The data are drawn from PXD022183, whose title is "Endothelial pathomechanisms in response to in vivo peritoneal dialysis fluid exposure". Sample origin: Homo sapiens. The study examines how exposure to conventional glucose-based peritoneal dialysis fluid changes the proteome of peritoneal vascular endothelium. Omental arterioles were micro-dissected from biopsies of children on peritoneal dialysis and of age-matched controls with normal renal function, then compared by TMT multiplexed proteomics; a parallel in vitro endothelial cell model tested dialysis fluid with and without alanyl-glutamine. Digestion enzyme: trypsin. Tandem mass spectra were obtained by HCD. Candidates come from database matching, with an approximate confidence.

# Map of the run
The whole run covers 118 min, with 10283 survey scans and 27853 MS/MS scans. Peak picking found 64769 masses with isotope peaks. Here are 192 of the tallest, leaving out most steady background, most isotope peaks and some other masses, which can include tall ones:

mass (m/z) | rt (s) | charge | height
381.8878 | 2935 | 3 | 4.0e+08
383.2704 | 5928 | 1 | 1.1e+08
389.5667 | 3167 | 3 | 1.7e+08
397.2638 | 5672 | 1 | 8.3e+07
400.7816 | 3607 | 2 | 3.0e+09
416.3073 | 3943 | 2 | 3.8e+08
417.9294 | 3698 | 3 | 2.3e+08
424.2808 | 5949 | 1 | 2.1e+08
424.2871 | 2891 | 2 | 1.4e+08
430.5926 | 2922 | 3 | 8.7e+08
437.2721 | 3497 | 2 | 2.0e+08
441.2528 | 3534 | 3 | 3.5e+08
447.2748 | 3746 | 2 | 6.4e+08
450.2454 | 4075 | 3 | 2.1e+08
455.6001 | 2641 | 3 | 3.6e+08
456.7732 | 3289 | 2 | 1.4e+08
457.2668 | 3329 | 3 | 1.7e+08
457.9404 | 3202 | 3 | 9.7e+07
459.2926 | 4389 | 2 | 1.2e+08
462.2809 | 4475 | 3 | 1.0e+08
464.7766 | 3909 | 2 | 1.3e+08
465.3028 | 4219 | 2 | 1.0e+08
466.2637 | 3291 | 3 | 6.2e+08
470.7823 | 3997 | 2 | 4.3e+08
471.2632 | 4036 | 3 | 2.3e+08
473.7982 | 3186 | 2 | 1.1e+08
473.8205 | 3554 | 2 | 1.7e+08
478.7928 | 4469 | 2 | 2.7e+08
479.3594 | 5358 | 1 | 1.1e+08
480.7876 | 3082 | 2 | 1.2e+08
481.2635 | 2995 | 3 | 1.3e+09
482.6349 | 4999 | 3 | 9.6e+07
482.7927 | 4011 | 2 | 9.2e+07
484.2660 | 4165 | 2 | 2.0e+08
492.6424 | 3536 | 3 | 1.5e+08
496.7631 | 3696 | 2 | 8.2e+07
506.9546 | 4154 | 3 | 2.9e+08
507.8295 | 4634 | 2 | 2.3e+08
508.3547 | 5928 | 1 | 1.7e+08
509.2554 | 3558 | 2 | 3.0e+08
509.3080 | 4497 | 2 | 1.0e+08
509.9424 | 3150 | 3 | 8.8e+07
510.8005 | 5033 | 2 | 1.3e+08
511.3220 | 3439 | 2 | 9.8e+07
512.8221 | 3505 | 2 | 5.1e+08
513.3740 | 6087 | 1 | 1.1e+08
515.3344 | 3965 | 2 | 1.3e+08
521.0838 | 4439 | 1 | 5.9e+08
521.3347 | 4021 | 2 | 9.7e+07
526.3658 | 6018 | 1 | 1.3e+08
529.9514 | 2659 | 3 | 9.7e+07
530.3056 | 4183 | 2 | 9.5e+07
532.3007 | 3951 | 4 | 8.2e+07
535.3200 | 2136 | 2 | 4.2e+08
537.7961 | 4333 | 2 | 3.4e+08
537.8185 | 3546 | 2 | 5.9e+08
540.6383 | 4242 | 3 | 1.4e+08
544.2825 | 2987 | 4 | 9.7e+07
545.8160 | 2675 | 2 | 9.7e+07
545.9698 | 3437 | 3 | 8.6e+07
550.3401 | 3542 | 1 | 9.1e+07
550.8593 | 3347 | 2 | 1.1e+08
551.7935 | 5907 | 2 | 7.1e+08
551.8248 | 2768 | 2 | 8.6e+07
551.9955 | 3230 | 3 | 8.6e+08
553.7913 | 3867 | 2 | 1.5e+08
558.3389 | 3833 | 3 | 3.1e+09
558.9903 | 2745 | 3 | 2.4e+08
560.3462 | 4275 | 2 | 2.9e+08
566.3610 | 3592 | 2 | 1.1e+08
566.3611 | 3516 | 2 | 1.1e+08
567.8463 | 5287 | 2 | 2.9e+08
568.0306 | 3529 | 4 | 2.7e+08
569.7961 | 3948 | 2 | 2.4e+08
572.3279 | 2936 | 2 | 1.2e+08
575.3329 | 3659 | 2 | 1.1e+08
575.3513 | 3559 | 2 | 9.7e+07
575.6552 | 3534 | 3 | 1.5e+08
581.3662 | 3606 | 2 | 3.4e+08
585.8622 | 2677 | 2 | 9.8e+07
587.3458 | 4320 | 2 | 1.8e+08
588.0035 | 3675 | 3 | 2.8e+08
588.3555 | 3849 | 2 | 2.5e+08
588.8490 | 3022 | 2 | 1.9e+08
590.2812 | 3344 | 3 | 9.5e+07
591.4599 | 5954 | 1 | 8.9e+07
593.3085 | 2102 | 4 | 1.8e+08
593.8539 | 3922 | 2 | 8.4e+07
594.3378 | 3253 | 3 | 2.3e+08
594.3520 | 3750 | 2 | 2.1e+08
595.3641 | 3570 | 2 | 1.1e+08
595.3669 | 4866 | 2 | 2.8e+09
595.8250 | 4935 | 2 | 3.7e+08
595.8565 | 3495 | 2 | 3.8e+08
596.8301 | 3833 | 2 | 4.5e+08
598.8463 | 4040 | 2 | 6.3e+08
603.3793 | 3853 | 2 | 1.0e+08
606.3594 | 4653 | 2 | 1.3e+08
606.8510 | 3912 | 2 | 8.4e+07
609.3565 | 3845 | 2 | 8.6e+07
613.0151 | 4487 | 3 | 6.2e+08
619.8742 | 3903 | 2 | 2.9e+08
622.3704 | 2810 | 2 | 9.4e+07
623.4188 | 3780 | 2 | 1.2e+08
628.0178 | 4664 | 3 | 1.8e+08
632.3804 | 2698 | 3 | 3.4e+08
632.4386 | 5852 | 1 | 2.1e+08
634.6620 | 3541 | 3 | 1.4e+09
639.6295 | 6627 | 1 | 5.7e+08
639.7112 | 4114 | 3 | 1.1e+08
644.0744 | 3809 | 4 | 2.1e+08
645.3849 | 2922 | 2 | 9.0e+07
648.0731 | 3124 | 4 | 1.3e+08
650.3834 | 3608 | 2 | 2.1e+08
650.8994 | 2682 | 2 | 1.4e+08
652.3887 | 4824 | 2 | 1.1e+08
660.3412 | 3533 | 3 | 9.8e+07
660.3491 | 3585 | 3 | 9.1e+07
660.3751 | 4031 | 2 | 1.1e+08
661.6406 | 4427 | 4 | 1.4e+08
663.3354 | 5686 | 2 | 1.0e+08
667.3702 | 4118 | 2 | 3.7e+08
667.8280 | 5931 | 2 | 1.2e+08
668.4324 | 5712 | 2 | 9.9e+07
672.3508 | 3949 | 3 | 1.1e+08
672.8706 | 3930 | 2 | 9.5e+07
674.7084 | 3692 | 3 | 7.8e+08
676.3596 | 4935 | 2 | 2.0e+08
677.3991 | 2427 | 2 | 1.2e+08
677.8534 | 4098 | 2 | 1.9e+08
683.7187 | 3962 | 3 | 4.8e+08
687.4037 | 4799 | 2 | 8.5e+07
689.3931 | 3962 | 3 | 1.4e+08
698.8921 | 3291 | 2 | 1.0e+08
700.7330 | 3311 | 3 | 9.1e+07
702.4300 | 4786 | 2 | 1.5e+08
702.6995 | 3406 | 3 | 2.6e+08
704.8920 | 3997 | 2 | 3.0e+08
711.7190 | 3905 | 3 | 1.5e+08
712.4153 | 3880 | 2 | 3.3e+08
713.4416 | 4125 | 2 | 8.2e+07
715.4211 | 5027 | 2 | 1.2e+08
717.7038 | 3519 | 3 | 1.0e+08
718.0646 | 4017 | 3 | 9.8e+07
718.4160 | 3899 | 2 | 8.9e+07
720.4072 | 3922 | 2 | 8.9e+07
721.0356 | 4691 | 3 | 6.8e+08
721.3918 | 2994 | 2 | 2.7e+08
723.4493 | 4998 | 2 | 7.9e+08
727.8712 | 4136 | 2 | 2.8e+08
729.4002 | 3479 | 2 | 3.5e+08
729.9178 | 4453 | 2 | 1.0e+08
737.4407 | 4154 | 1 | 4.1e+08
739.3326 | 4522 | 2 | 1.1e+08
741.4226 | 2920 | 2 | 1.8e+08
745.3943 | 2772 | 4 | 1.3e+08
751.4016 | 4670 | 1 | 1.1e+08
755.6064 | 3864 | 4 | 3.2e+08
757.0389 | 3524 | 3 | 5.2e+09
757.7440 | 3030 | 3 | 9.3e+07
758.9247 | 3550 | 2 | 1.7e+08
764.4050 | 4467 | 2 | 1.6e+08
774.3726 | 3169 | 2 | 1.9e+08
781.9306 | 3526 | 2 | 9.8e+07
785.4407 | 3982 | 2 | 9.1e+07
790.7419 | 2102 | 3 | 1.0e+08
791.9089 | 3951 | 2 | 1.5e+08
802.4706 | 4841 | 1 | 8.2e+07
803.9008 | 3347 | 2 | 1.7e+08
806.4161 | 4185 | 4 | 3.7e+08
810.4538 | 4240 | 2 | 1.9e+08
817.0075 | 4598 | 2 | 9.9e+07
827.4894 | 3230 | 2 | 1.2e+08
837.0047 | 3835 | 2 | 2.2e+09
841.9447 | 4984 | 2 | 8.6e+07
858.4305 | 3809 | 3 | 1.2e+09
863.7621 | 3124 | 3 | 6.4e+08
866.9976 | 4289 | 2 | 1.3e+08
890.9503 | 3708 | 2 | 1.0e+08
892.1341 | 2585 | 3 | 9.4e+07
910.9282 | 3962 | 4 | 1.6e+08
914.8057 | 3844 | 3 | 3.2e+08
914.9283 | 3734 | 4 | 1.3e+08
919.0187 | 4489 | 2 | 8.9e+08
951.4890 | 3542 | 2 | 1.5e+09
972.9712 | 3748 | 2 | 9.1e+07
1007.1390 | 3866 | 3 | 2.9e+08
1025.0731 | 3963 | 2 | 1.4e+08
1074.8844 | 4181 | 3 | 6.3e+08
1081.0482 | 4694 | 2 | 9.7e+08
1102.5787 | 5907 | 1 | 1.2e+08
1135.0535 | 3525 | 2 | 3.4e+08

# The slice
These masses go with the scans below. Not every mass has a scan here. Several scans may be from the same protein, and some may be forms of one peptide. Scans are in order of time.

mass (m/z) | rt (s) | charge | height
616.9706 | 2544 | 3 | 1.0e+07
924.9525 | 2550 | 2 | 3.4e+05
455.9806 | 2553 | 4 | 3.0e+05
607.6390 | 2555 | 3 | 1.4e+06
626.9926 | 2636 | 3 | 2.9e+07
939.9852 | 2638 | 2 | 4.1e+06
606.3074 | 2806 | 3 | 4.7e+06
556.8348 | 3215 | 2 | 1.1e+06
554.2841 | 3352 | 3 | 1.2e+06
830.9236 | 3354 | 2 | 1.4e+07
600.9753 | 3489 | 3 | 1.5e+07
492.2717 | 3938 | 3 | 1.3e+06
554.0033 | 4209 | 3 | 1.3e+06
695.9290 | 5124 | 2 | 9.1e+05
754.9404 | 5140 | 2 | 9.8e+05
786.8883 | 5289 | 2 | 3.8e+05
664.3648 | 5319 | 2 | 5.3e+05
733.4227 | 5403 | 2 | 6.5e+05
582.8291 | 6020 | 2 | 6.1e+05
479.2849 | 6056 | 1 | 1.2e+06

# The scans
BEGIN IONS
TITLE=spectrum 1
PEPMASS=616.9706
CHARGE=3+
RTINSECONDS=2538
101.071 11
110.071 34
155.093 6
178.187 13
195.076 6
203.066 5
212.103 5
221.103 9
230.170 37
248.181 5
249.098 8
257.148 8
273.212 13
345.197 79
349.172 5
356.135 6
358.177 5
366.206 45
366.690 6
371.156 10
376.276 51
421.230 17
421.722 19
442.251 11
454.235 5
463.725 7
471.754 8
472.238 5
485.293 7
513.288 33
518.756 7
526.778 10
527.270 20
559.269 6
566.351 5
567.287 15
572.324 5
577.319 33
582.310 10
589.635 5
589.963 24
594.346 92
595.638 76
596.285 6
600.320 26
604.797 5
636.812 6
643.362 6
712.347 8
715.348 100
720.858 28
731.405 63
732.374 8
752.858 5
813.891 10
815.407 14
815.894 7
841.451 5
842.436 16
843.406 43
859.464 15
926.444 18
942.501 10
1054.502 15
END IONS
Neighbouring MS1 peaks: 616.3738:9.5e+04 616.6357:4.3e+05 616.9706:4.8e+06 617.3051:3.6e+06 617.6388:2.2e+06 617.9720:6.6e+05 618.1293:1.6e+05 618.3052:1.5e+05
Assignment: [TMT6plex]-DPASDQM[Oxidation]QHW[Dioxidation]K[TMT6plex]
Match confidence: fairly high, 90%
Other candidates: n/a
Protein: Catalase (CAT, P04040)
Annotation:
376.276,y(1)
594.346,y(2)
731.405,y(3)
366.206,y(3) 2+
859.464,y(4)
752.858,y(10) 2+
345.197,b(1)
442.251,b(2)
513.288,b(3)
600.320,b(4)
715.348,b(5)
843.406,b(6)
577.319,y(2)-NH3
841.451,y(4)-H2O
842.436,y(4)-NH3
421.722,y(4)-NH3 2+
942.501,y(5)-CH4SO
559.269,y(6)-NH3 2+
720.858,y(10)-CH4SO 2+
582.310,b(4)-H2O
926.444,b(7)-CH4SO
1054.502,b(8)-CH4SO
485.293,a(3)
572.324,a(4)
815.407,a(6)
595.638,parent-CH4SO 3+
203.066,internal SD
356.135,internal HW[Dioxidation]
371.156,internal PASD
101.071,imm Q
110.071,imm H
230.170,tag ion

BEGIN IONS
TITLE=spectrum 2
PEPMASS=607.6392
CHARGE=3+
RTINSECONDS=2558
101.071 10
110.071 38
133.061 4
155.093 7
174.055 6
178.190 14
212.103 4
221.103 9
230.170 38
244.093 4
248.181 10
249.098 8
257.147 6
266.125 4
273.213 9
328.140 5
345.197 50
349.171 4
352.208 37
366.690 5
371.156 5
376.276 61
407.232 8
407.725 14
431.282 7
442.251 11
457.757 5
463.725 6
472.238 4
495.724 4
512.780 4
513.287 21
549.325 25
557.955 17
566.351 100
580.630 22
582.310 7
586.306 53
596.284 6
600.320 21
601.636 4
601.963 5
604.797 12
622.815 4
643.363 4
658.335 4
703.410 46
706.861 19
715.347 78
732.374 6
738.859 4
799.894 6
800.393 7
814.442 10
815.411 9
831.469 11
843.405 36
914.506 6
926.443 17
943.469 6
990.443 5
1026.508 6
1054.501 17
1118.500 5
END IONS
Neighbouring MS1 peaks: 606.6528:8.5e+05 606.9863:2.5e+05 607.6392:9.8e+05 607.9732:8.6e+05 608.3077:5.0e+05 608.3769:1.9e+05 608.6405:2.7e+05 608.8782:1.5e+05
Compared with scan 1, this peptide measures about 27.99 Da lighter. The peaks in common include that scan's b(1), b(2), b(3), b(4), b(5), b(6) and y(1). Shifted by that mass, divided by the ion's charge: that scan's y(2) to 566.351, y(3) to 703.410, y(3) 2+ to 352.208, y(4) to 831.469, y(10) 2+ to 738.859.
Assignment: [TMT6plex]-DPASDQM[Oxidation]QHW[Trp->Kynurenin]K[TMT6plex]
Match confidence: fairly high, 90%
Other candidates: n/a
Protein: Catalase (CAT, P04040)
Annotation:
376.276,y(1)
566.351,y(2)
703.410,y(3)
352.208,y(3) 2+
831.469,y(4)
738.859,y(10) 2+
345.197,b(1)
442.251,b(2)
513.287,b(3)
600.320,b(4)
715.347,b(5)
843.405,b(6)
990.443,b(7)
1118.500,b(8)
549.325,y(2)-NH3
814.442,y(4)-NH3
407.725,y(4)-NH3 2+
914.506,y(5)-CH4SO
706.861,y(10)-CH4SO 2+
582.310,b(4)-H2O
926.443,b(7)-CH4SO
1054.501,b(8)-CH4SO
815.411,a(6)
586.306,parent-CH4SO 3+
601.636,parent-H2O 3+
601.963,parent-NH3 3+
244.093,internal DQ
266.125,internal QH
328.140,internal HW[Trp->Kynurenin]
371.156,internal PASD
101.071,imm Q
110.071,imm H
230.170,tag ion

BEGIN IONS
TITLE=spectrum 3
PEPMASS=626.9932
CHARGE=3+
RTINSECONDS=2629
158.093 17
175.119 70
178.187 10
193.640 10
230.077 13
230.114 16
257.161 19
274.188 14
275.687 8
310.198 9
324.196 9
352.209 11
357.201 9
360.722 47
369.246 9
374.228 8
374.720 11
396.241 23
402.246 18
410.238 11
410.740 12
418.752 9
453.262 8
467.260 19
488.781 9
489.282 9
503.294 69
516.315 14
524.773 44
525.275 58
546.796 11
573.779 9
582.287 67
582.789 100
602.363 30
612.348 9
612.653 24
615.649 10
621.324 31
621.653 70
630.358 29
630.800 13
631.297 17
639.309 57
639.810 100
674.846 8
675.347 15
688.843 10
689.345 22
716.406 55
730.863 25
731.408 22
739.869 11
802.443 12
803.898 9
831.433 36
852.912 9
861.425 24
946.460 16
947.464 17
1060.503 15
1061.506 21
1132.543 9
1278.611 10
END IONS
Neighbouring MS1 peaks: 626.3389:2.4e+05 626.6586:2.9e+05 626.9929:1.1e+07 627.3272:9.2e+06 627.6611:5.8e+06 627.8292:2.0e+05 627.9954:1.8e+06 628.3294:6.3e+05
Assignment: [TMT6plex]-RFNTANDDNVTQVR
Match confidence: high, 99%
Other candidates: n/a
Protein: Catalase (CAT, P04040)
Annotation:
175.119,y(1)
274.188,y(2)
402.246,y(3)
503.294,y(4)
602.363,y(5)
716.406,y(6)
831.433,y(7)
946.460,y(8)
1060.503,y(9)
193.640,b(1) 2+
324.196,b(3) 2+
374.720,b(4) 2+
410.238,b(5) 2+
467.260,b(6) 2+
524.773,b(7) 2+
582.287,b(8) 2+
639.309,b(9) 2+
688.843,b(10) 2+
158.093,y(1)-NH3
257.161,y(2)-NH3
516.315,b(2)-NH3
630.358,b(3)-NH3
731.408,b(4)-NH3
802.443,b(5)-NH3
573.779,b(8)-NH3 2+
630.800,b(9)-NH3 2+
621.324,parent-NH3 3+
230.077,internal ND
230.114,internal TQ
631.297,b(9)-NH3 2+ isotope
947.464,y(8) isotope

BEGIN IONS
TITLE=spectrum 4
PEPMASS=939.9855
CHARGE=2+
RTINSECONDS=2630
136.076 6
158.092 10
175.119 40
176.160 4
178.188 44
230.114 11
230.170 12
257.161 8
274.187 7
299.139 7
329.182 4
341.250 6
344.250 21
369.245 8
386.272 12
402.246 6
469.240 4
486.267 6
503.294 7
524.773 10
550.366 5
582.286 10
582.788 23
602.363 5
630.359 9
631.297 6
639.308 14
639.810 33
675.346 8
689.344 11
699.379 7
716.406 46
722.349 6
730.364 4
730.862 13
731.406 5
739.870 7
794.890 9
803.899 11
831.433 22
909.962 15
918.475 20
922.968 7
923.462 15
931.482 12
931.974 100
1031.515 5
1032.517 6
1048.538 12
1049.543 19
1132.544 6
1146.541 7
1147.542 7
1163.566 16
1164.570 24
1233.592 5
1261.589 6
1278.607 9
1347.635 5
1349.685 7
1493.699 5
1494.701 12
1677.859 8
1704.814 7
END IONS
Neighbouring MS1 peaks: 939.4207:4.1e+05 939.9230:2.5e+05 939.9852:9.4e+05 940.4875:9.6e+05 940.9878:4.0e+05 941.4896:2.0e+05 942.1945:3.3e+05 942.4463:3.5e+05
The same neutral mass as scan 3, at another charge and at about the same time. Shared peaks include that scan's b(9) 2+, y(1), y(2), y(3), y(4), y(5), y(6) and y(7).
Assignment: [TMT6plex]-RFNTANDDNVTQVR
Match confidence: high, 99%
Other candidates: n/a
Protein: Catalase (CAT, P04040)
Annotation:
175.119,y(1)
274.187,y(2)
402.246,y(3)
503.294,y(4)
602.363,y(5)
716.406,y(6)
831.433,y(7)
1493.699,y(13)
386.272,b(1)
1048.538,b(7)
524.773,b(7) 2+
1163.566,b(8)
582.286,b(8) 2+
639.308,b(9) 2+
158.092,y(1)-NH3
257.161,y(2)-NH3
486.267,y(4)-NH3
699.379,y(6)-NH3
630.359,b(3)-NH3
731.406,b(4)-NH3
1031.515,b(7)-NH3
1146.541,b(8)-NH3
730.364,b(11)-H2O 2+
794.890,b(12)-NH3 2+
329.182,internal VTQ
230.170,tag ion
1032.517,b(7)-NH3 isotope
1147.542,b(8)-NH3 isotope

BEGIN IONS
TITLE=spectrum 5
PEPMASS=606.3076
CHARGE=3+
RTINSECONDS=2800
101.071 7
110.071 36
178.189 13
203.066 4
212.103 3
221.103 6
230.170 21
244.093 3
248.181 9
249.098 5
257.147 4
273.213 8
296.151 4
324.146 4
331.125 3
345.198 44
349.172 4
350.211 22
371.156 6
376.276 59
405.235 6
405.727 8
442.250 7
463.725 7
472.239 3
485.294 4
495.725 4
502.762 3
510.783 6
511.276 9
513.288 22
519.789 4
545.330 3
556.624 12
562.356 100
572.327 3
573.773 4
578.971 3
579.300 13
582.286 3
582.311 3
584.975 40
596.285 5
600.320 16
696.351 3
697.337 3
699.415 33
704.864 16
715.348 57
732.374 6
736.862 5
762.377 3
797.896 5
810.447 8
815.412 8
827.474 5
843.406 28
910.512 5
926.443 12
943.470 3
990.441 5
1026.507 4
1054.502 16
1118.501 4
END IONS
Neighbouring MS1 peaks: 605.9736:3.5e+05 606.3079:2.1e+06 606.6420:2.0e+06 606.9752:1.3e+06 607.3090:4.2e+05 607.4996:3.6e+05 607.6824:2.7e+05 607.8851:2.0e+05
Relative to scan 2, the neutral mass is about 3.99 Da lighter. Shared peaks include that scan's b(2), b(3), b(4), b(5), b(6), b(7), b(8) and y(1). Moved by the same mass, divided by the ion's charge: that scan's y(2) to 562.356, y(3) to 699.415, y(3) 2+ to 350.211, y(4) to 827.474, y(10) 2+ to 736.862.
Assignment: [TMT6plex]-DPASDQM[Oxidation]QHWK[TMT6plex]
Match confidence: high, 99%
Other candidates: n/a
Protein: Catalase (CAT, P04040)
Annotation:
376.276,y(1)
562.356,y(2)
699.415,y(3)
350.211,y(3) 2+
827.474,y(4)
736.862,y(10) 2+
345.198,b(1)
442.250,b(2)
513.288,b(3)
600.320,b(4)
715.348,b(5)
843.406,b(6)
990.441,b(7)
1118.501,b(8)
545.330,y(2)-NH3
810.447,y(4)-NH3
405.727,y(4)-NH3 2+
910.512,y(5)-CH4SO
704.864,y(10)-CH4SO 2+
582.311,b(4)-H2O
697.337,b(5)-H2O
926.443,b(7)-CH4SO
1054.502,b(8)-CH4SO
485.294,a(3)
572.327,a(4)
815.412,a(6)
584.975,parent-CH4SO 3+
203.066,internal SD
244.093,internal DQ
296.151,internal HW-CO
324.146,internal HW
331.125,internal SDQ
371.156,internal PASD
101.071,imm Q
110.071,imm H
230.170,tag ion

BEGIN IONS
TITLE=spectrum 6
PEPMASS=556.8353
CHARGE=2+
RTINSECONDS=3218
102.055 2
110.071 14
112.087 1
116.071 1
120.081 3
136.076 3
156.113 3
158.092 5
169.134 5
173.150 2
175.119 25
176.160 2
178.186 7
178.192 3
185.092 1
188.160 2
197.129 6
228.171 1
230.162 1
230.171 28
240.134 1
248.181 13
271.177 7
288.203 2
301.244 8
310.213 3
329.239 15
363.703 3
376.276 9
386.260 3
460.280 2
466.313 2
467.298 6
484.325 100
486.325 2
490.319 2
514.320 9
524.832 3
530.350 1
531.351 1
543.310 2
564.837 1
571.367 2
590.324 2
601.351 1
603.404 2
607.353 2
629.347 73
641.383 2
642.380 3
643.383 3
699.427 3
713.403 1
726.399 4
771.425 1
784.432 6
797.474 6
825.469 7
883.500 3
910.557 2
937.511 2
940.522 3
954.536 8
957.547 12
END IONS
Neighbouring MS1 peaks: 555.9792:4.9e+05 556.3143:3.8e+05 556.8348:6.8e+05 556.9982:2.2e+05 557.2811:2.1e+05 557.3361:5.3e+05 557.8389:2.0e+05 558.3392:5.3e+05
Assignment: [TMT6plex]-VGQDPVLR
Match confidence: high, 99%
Other candidates: n/a
Protein: Single-stranded DNA-binding protein, mitochondrial (SSBP1, Q04837)
Annotation:
175.119,y(1)
288.203,y(2)
484.325,y(4)
784.432,y(7)
329.239,b(1)
386.260,b(2)
514.320,b(3)
629.347,b(4)
726.399,b(5)
825.469,b(6)
158.092,y(1)-NH3
271.177,y(2)-NH3
466.313,y(4)-H2O
467.298,y(4)-NH3
301.244,a(1)
486.325,a(3)
601.351,a(4)
797.474,a(6)
169.134,internal PV-CO
197.129,internal PV
310.213,internal PVL
112.087,imm R-NH3
230.171,tag ion

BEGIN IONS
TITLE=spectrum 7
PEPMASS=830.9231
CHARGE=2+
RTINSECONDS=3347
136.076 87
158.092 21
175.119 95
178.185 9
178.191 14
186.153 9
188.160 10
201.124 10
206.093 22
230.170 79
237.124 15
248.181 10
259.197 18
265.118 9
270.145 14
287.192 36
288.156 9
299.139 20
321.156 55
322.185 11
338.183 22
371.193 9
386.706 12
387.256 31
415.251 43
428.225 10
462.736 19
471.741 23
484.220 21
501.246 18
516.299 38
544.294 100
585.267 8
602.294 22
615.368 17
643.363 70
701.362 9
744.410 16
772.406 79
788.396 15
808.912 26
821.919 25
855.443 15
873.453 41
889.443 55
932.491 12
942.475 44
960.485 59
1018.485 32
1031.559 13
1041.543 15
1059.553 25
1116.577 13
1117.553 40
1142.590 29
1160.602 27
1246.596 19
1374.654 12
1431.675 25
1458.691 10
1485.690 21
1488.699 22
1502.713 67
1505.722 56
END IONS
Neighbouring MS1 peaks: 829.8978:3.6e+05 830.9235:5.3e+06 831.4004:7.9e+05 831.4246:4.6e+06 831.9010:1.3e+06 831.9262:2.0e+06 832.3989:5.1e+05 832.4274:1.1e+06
Assignment: [TMT6plex]-GQEVETSVTYYR
Match confidence: high, 99%
Other candidates: n/a
Protein: Cytochrome b5 type B (CYB5B, O43169)
Annotation:
175.119,y(1)
338.183,y(2)
501.246,y(3)
602.294,y(4)
701.362,y(5)
788.396,y(6)
889.443,y(7)
1018.485,y(8)
1117.553,y(9)
1246.596,y(10)
1374.654,y(11)
287.192,b(1)
415.251,b(2)
544.294,b(3)
643.363,b(4)
772.406,b(5)
873.453,b(6)
960.485,b(7)
1059.553,b(8)
1160.602,b(9)
158.092,y(1)-NH3
321.156,y(2)-NH3
484.220,y(3)-NH3
585.267,y(4)-NH3
855.443,b(6)-H2O
942.475,b(7)-H2O
1041.543,b(8)-H2O
1142.590,b(9)-H2O
259.197,a(1)
387.256,a(2)
516.299,a(3)
615.368,a(4)
744.410,a(5)
932.491,a(7)
1031.559,a(8)
821.919,parent-H2O 2+
201.124,internal VT
237.124,internal TY-CO
265.118,internal TY
270.145,internal TSV-H2O
288.156,internal TSV
136.076,imm Y
230.170,tag ion

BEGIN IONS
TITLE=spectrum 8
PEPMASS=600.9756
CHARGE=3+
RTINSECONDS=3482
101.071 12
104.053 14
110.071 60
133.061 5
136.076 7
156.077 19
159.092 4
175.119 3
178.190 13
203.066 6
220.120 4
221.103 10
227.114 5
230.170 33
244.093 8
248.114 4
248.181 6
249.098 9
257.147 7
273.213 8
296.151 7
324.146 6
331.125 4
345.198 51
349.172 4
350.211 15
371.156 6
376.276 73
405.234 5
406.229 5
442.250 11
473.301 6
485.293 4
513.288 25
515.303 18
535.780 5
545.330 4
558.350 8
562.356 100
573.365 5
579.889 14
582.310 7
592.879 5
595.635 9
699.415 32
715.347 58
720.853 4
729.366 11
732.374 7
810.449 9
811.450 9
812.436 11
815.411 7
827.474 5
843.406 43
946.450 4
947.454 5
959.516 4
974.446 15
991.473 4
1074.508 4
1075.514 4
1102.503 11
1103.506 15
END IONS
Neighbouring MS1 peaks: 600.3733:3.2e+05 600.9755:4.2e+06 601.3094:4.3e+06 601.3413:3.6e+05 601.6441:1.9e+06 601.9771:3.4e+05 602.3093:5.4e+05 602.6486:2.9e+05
Relative to scan 5, this peptide measures about 16.00 Da lighter. The peaks in common include that scan's b(3), b(5), b(6), y(1), y(2), y(3), y(3) 2+ and y(4). Shifted by that mass: that scan's b(7) to 974.446, b(8) to 1102.503.
Assignment: [TMT6plex]-DPASDQMQHWK[TMT6plex]
Match confidence: high, 99%
Other candidates: n/a
Protein: Catalase (CAT, P04040)
Annotation:
376.276,y(1)
562.356,y(2)
699.415,y(3)
350.211,y(3) 2+
827.474,y(4)
345.198,b(1)
442.250,b(2)
513.288,b(3)
715.347,b(5)
843.406,b(6)
974.446,b(7)
1102.503,b(8)
545.330,y(2)-NH3
810.449,y(4)-NH3
582.310,b(4)-H2O
485.293,a(3)
815.411,a(6)
946.450,a(7)
1074.508,a(8)
203.066,internal SD
244.093,internal DQ
296.151,internal HW-CO
324.146,internal HW
331.125,internal SDQ
371.156,internal PASD
101.071,imm Q
104.053,imm M
110.071,imm H
159.092,imm W
230.170,tag ion
1075.514,a(8) isotope
1103.506,b(8) isotope

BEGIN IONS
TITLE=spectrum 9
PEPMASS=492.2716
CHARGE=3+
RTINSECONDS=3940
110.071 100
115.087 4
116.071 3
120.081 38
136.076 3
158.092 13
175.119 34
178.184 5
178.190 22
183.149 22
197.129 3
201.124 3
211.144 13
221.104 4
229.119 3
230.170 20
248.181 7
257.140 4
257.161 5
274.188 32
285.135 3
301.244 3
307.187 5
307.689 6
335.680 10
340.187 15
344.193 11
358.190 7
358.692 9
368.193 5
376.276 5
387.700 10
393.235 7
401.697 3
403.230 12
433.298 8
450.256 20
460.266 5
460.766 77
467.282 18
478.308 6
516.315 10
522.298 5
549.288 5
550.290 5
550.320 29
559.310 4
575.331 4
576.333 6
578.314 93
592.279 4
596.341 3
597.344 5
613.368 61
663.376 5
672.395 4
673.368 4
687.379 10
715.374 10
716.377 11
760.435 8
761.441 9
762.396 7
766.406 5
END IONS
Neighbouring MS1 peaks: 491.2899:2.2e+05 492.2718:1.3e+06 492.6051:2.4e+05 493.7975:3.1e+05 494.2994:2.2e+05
Assignment: [TMT6plex]-YGQHFPIEVR
Match confidence: high, 99%
Other candidates: n/a
Protein: Signal transducer and activator of transcription 5A (STAT5A, P42229) (or a close relative)
Annotation:
175.119,y(1)
274.188,y(2)
403.230,y(3)
516.315,y(4)
613.368,y(5)
307.187,y(5) 2+
760.435,y(6)
393.235,b(1)
450.256,b(2)
578.314,b(3)
715.374,b(4)
358.190,b(4) 2+
158.092,y(1)-NH3
257.161,y(2)-NH3
596.341,y(5)-NH3
550.320,a(3)
687.379,a(4)
183.149,internal PI-CO
201.124,internal EV-CO
211.144,internal PI
229.119,internal EV
257.140,internal HF-CO
285.135,internal HF
340.187,internal PIE
110.071,imm H
120.081,imm F
136.076,imm Y
230.170,tag ion

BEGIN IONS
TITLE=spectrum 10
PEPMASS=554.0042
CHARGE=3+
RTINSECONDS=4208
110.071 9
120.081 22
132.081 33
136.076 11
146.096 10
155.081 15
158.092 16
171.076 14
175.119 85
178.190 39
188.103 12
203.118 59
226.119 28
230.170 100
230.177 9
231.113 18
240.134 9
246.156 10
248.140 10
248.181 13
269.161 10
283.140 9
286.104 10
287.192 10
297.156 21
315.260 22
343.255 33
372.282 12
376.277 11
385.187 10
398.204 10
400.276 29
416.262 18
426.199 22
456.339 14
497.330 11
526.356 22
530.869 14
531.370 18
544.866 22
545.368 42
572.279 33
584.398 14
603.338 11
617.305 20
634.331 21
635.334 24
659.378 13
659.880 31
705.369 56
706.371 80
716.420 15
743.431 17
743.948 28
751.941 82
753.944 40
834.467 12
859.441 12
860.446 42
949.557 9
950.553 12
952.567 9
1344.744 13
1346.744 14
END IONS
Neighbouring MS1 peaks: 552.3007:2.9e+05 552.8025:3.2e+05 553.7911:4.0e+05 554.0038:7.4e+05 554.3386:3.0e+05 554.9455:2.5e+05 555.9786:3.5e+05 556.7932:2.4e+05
Assignment: [TMT6plex]-IIQFK[TMT6plex]PGQDR
Match confidence: low, 60%
Other candidates: other (low, 40%)
Protein: Glucosamine-6-phosphate deaminase 2 (GNPDA2, Q8TDQ7), if the peptide is right
Annotation:
175.119,y(1)
572.279,y(5)
659.378,y(9) 2+
343.255,b(1)
456.339,b(2)
584.398,b(3)
544.866,b(5) 2+
158.092,y(1)-NH3
315.260,a(1)
120.081,imm F
230.170,tag ion

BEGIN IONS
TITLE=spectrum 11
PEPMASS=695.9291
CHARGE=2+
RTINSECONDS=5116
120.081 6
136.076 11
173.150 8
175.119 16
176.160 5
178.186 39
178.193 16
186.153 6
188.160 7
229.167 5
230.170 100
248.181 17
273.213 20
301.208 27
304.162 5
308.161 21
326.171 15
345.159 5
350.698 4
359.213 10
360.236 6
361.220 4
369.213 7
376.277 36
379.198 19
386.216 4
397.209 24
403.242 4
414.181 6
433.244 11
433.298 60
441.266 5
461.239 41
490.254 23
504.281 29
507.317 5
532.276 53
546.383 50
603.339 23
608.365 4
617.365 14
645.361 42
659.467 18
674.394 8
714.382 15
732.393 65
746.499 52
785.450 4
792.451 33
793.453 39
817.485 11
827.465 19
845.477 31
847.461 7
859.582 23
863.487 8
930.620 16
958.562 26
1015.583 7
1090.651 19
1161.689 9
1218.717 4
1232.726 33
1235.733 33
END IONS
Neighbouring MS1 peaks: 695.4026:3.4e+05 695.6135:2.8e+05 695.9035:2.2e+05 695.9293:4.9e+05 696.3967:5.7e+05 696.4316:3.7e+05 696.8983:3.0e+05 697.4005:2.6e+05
Assignment: [TMT6plex]-AC[Carbamidomethyl]AISILGK[TMT6plex]
Match confidence: high, 99%
Other candidates: n/a
Protein: L-lactate dehydrogenase B chain (LDHB, P07195)
Annotation:
376.277,y(1)
433.298,y(2)
546.383,y(3)
659.467,y(4)
746.499,y(5)
859.582,y(6)
930.620,y(7)
1090.651,y(8)
301.208,b(1)
461.239,b(2)
532.276,b(3)
645.361,b(4)
732.393,b(5)
845.477,b(6)
958.562,b(7)
1015.583,b(8)
714.382,b(5)-H2O
827.465,b(6)-H2O
273.213,a(1)
433.244,a(2)
504.281,a(3)
617.365,a(4)
817.485,a(6)
345.159,internal C[Carbamidomethyl]AI
230.170,tag ion

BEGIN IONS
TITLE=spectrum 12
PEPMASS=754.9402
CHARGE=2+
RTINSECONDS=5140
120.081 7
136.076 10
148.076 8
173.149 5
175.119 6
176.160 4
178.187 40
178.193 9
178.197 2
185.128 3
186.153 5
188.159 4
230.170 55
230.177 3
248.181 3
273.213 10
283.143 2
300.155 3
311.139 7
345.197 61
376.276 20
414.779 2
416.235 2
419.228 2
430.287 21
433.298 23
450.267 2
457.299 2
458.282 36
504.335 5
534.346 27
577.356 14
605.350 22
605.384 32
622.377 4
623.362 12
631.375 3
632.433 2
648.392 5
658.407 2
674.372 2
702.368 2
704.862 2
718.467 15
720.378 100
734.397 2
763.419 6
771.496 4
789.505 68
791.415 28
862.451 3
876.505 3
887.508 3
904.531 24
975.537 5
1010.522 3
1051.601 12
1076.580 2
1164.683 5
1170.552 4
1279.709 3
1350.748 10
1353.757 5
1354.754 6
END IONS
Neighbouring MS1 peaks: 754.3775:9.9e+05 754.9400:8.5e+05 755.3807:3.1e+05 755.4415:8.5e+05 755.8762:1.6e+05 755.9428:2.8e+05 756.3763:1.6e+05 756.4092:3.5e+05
Assignment: [TMT6plex]-DLFN[Deamidated]AIATGK[TMT6plex]
Match confidence: high, 99%
Other candidates: n/a
Protein: Catalase (CAT, P04040)
Annotation:
376.276,y(1)
433.298,y(2)
534.346,y(3)
605.384,y(4)
718.467,y(5)
789.505,y(6)
904.531,y(7)
1051.601,y(8)
1164.683,y(9)
345.197,b(1)
458.282,b(2)
605.350,b(3)
720.378,b(4)
791.415,b(5)
975.537,b(7)
1076.580,b(8)
771.496,y(6)-H2O
887.508,y(7)-NH3
702.368,b(4)-H2O
430.287,a(2)
577.356,a(3)
763.419,a(5)
185.128,internal AI
300.155,internal N[Deamidated]AI
120.081,imm F
230.170,tag ion

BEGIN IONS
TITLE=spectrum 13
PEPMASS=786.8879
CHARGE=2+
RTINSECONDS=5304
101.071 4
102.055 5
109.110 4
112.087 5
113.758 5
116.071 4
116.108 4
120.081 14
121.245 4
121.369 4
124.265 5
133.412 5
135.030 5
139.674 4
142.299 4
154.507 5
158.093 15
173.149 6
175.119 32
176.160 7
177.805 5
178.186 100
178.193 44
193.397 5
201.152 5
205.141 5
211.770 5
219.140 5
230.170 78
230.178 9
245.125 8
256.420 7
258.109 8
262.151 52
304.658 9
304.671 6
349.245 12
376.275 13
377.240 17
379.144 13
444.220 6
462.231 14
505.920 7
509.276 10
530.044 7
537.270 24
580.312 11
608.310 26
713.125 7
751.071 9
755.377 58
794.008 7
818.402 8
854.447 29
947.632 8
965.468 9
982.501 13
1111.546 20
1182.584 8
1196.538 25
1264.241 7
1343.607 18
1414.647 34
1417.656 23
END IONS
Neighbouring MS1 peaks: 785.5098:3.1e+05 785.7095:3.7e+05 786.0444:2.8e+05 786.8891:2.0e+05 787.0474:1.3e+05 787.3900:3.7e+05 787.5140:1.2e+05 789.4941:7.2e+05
Assignment: [TMT6plex]-FC[Carbamidomethyl]AFVQEAESR
Match confidence: high, 99%
Other candidates: n/a
Protein: Rho guanine nucleotide exchange factor 1 (ARHGEF1, Q92888)
Annotation:
175.119,y(1)
262.151,y(2)
462.231,y(4)
818.402,y(7)
965.468,y(8)
1196.538,y(10)
377.240,b(1)
537.270,b(2)
608.310,b(3)
755.377,b(4)
854.447,b(5)
982.501,b(6)
1111.546,b(7)
1182.584,b(8)
158.093,y(1)-NH3
245.125,y(2)-NH3
444.220,y(4)-H2O
349.245,a(1)
509.276,a(2)
580.312,a(3)
258.109,internal QE
379.144,internal C[Carbamidomethyl]AF
101.071,imm Q
102.055,imm E
112.087,imm R-NH3
120.081,imm F
230.170,tag ion

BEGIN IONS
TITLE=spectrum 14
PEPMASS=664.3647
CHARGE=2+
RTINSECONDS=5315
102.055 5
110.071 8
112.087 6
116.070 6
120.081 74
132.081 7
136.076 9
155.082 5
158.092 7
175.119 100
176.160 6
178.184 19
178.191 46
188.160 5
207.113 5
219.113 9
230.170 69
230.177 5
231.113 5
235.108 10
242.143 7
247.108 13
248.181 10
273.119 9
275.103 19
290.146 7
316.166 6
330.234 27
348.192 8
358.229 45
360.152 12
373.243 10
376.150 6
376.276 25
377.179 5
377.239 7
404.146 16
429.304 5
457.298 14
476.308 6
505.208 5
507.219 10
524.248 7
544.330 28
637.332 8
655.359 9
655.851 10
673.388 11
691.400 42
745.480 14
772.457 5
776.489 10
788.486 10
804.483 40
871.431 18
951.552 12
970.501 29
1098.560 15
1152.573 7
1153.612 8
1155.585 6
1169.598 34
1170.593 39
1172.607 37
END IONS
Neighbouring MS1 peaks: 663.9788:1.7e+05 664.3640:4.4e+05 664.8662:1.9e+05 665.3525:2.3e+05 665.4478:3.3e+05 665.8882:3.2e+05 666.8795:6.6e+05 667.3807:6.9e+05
Assignment: [TMT6plex]-QVSFLFSDR
Match confidence: high, 99%
Other candidates: n/a
Protein: Catalase (CAT, P04040)
Annotation:
175.119,y(1)
290.146,y(2)
377.179,y(3)
524.248,y(4)
637.332,y(5)
871.431,y(7)
970.501,y(8)
358.229,b(1)
457.298,b(2)
544.330,b(3)
691.400,b(4)
804.483,b(5)
951.552,b(6)
1153.612,b(8)
158.092,y(1)-NH3
273.119,y(2)-NH3
360.152,y(3)-NH3
507.219,y(4)-NH3
673.388,b(4)-H2O
330.234,a(1)
429.304,a(2)
776.489,a(5)
655.359,parent-H2O 2+
655.851,parent-NH3 2+
207.113,internal SF-CO
235.108,internal SF
348.192,internal SFL
112.087,imm R-NH3
120.081,imm F
230.170,tag ion

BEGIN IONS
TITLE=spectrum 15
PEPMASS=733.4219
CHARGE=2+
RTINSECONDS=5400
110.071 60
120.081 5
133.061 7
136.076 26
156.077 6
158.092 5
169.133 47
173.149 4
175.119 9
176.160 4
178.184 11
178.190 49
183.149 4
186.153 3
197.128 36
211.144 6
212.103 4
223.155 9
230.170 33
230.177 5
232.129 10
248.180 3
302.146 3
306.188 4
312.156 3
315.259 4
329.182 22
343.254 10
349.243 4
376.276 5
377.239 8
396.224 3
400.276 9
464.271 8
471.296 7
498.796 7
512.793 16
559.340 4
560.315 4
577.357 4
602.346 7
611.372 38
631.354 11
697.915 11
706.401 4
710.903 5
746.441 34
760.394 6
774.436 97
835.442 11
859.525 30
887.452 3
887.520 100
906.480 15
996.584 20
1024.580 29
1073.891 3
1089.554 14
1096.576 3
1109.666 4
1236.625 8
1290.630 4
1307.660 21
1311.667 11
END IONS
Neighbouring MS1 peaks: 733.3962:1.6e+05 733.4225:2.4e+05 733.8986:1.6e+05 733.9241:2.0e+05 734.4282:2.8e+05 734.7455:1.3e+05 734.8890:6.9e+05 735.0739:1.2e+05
Assignment: [TMT6plex]-LGPNYLHIPVN
Match confidence: high, 99%
Other candidates: n/a
Protein: Catalase (CAT, P04040)
Annotation:
133.061,y(1)
232.129,y(2)
329.182,y(3)
343.254,b(1)
400.276,b(2)
611.372,b(4)
774.436,b(5)
887.520,b(6)
1024.580,b(7)
512.793,b(7) 2+
312.156,y(3)-NH3
315.259,a(1)
746.441,a(5)
859.525,a(6)
996.584,a(7)
169.133,internal PV-CO
183.149,internal IP-CO
197.128,internal PV
211.144,internal IP
212.103,internal PN
110.071,imm H
136.076,imm Y
230.170,tag ion

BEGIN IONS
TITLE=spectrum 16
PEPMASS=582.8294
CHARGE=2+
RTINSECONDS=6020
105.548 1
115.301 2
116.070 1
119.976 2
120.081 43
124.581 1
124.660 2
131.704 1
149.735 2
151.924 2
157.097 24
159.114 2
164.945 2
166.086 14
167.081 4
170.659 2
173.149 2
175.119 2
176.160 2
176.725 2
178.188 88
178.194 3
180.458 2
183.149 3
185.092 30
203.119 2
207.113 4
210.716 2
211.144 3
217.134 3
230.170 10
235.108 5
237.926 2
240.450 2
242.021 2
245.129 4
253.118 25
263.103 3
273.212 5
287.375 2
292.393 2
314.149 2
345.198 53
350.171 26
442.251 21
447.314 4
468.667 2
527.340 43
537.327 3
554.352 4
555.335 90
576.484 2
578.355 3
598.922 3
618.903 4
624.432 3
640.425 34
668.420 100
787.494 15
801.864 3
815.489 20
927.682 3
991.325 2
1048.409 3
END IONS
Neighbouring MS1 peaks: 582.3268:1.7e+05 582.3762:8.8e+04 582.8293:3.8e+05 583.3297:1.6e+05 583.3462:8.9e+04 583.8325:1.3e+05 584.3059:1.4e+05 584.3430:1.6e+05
Assignment: [TMT6plex]-DPILFPSF
Match confidence: high, 99%
Other candidates: n/a
Protein: Catalase (CAT, P04040)
Annotation:
166.086,y(1)
253.118,y(2)
350.171,y(3)
345.198,b(1)
442.251,b(2)
555.335,b(3)
668.420,b(4)
815.489,b(5)
235.108,y(2)-H2O
537.327,b(3)-H2O
527.340,a(3)
640.425,a(4)
787.494,a(5)
157.097,internal PS-CO
167.081,internal PS-H2O
183.149,internal PI-CO
185.092,internal PS
211.144,internal PI
217.134,internal FP-CO
245.129,internal FP
120.081,imm F
230.170,tag ion

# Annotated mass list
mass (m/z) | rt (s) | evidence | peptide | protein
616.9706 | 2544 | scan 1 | [TMT6plex]-DPASDQM[Oxidation]QHW[Dioxidation]K[TMT6plex] | CAT
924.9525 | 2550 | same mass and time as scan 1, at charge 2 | [TMT6plex]-DPASDQM[Oxidation]QHW[Dioxidation]K[TMT6plex] | CAT
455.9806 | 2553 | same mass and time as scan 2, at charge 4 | [TMT6plex]-DPASDQM[Oxidation]QHW[Trp->Kynurenin]K[TMT6plex] | CAT
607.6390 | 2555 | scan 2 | [TMT6plex]-DPASDQM[Oxidation]QHW[Trp->Kynurenin]K[TMT6plex] | CAT
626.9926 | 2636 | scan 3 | [TMT6plex]-RFNTANDDNVTQVR | CAT
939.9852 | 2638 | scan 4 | [TMT6plex]-RFNTANDDNVTQVR | CAT
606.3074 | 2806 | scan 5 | [TMT6plex]-DPASDQM[Oxidation]QHWK[TMT6plex] | CAT
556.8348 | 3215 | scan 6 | [TMT6plex]-VGQDPVLR | SSBP1
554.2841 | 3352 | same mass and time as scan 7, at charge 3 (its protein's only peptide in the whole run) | [TMT6plex]-GQEVETSVTYYR | CYB5B (rests on one peptide)
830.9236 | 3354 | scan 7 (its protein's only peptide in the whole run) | [TMT6plex]-GQEVETSVTYYR | CYB5B (rests on one peptide)
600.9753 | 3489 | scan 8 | [TMT6plex]-DPASDQMQHWK[TMT6plex] | CAT
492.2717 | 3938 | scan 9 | [TMT6plex]-YGQHFPIEVR | STAT5A (or a close relative)
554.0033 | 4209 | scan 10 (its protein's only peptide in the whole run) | [TMT6plex]-IIQFK[TMT6plex]PGQDR (uncertain) | GNPDA2, if the peptide is right (rests on one peptide)
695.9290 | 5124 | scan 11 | [TMT6plex]-AC[Carbamidomethyl]AISILGK[TMT6plex] | LDHB
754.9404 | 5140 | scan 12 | [TMT6plex]-DLFN[Deamidated]AIATGK[TMT6plex] | CAT
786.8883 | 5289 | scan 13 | [TMT6plex]-FC[Carbamidomethyl]AFVQEAESR | ARHGEF1
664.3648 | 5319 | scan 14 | [TMT6plex]-QVSFLFSDR | CAT
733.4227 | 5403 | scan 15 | [TMT6plex]-LGPNYLHIPVN | CAT
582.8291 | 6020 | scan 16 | [TMT6plex]-DPILFPSF | CAT
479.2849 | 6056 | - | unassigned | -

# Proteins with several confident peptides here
- Scans 1, 2, 3, 4, 5, 8, 12, 14, 15 and 16: 6 peptides of Catalase (CAT, P04040). These scans cover residues 6-16, 157-164, 195-203, 264-273, 366-376 and 431-444 of its 527 residues.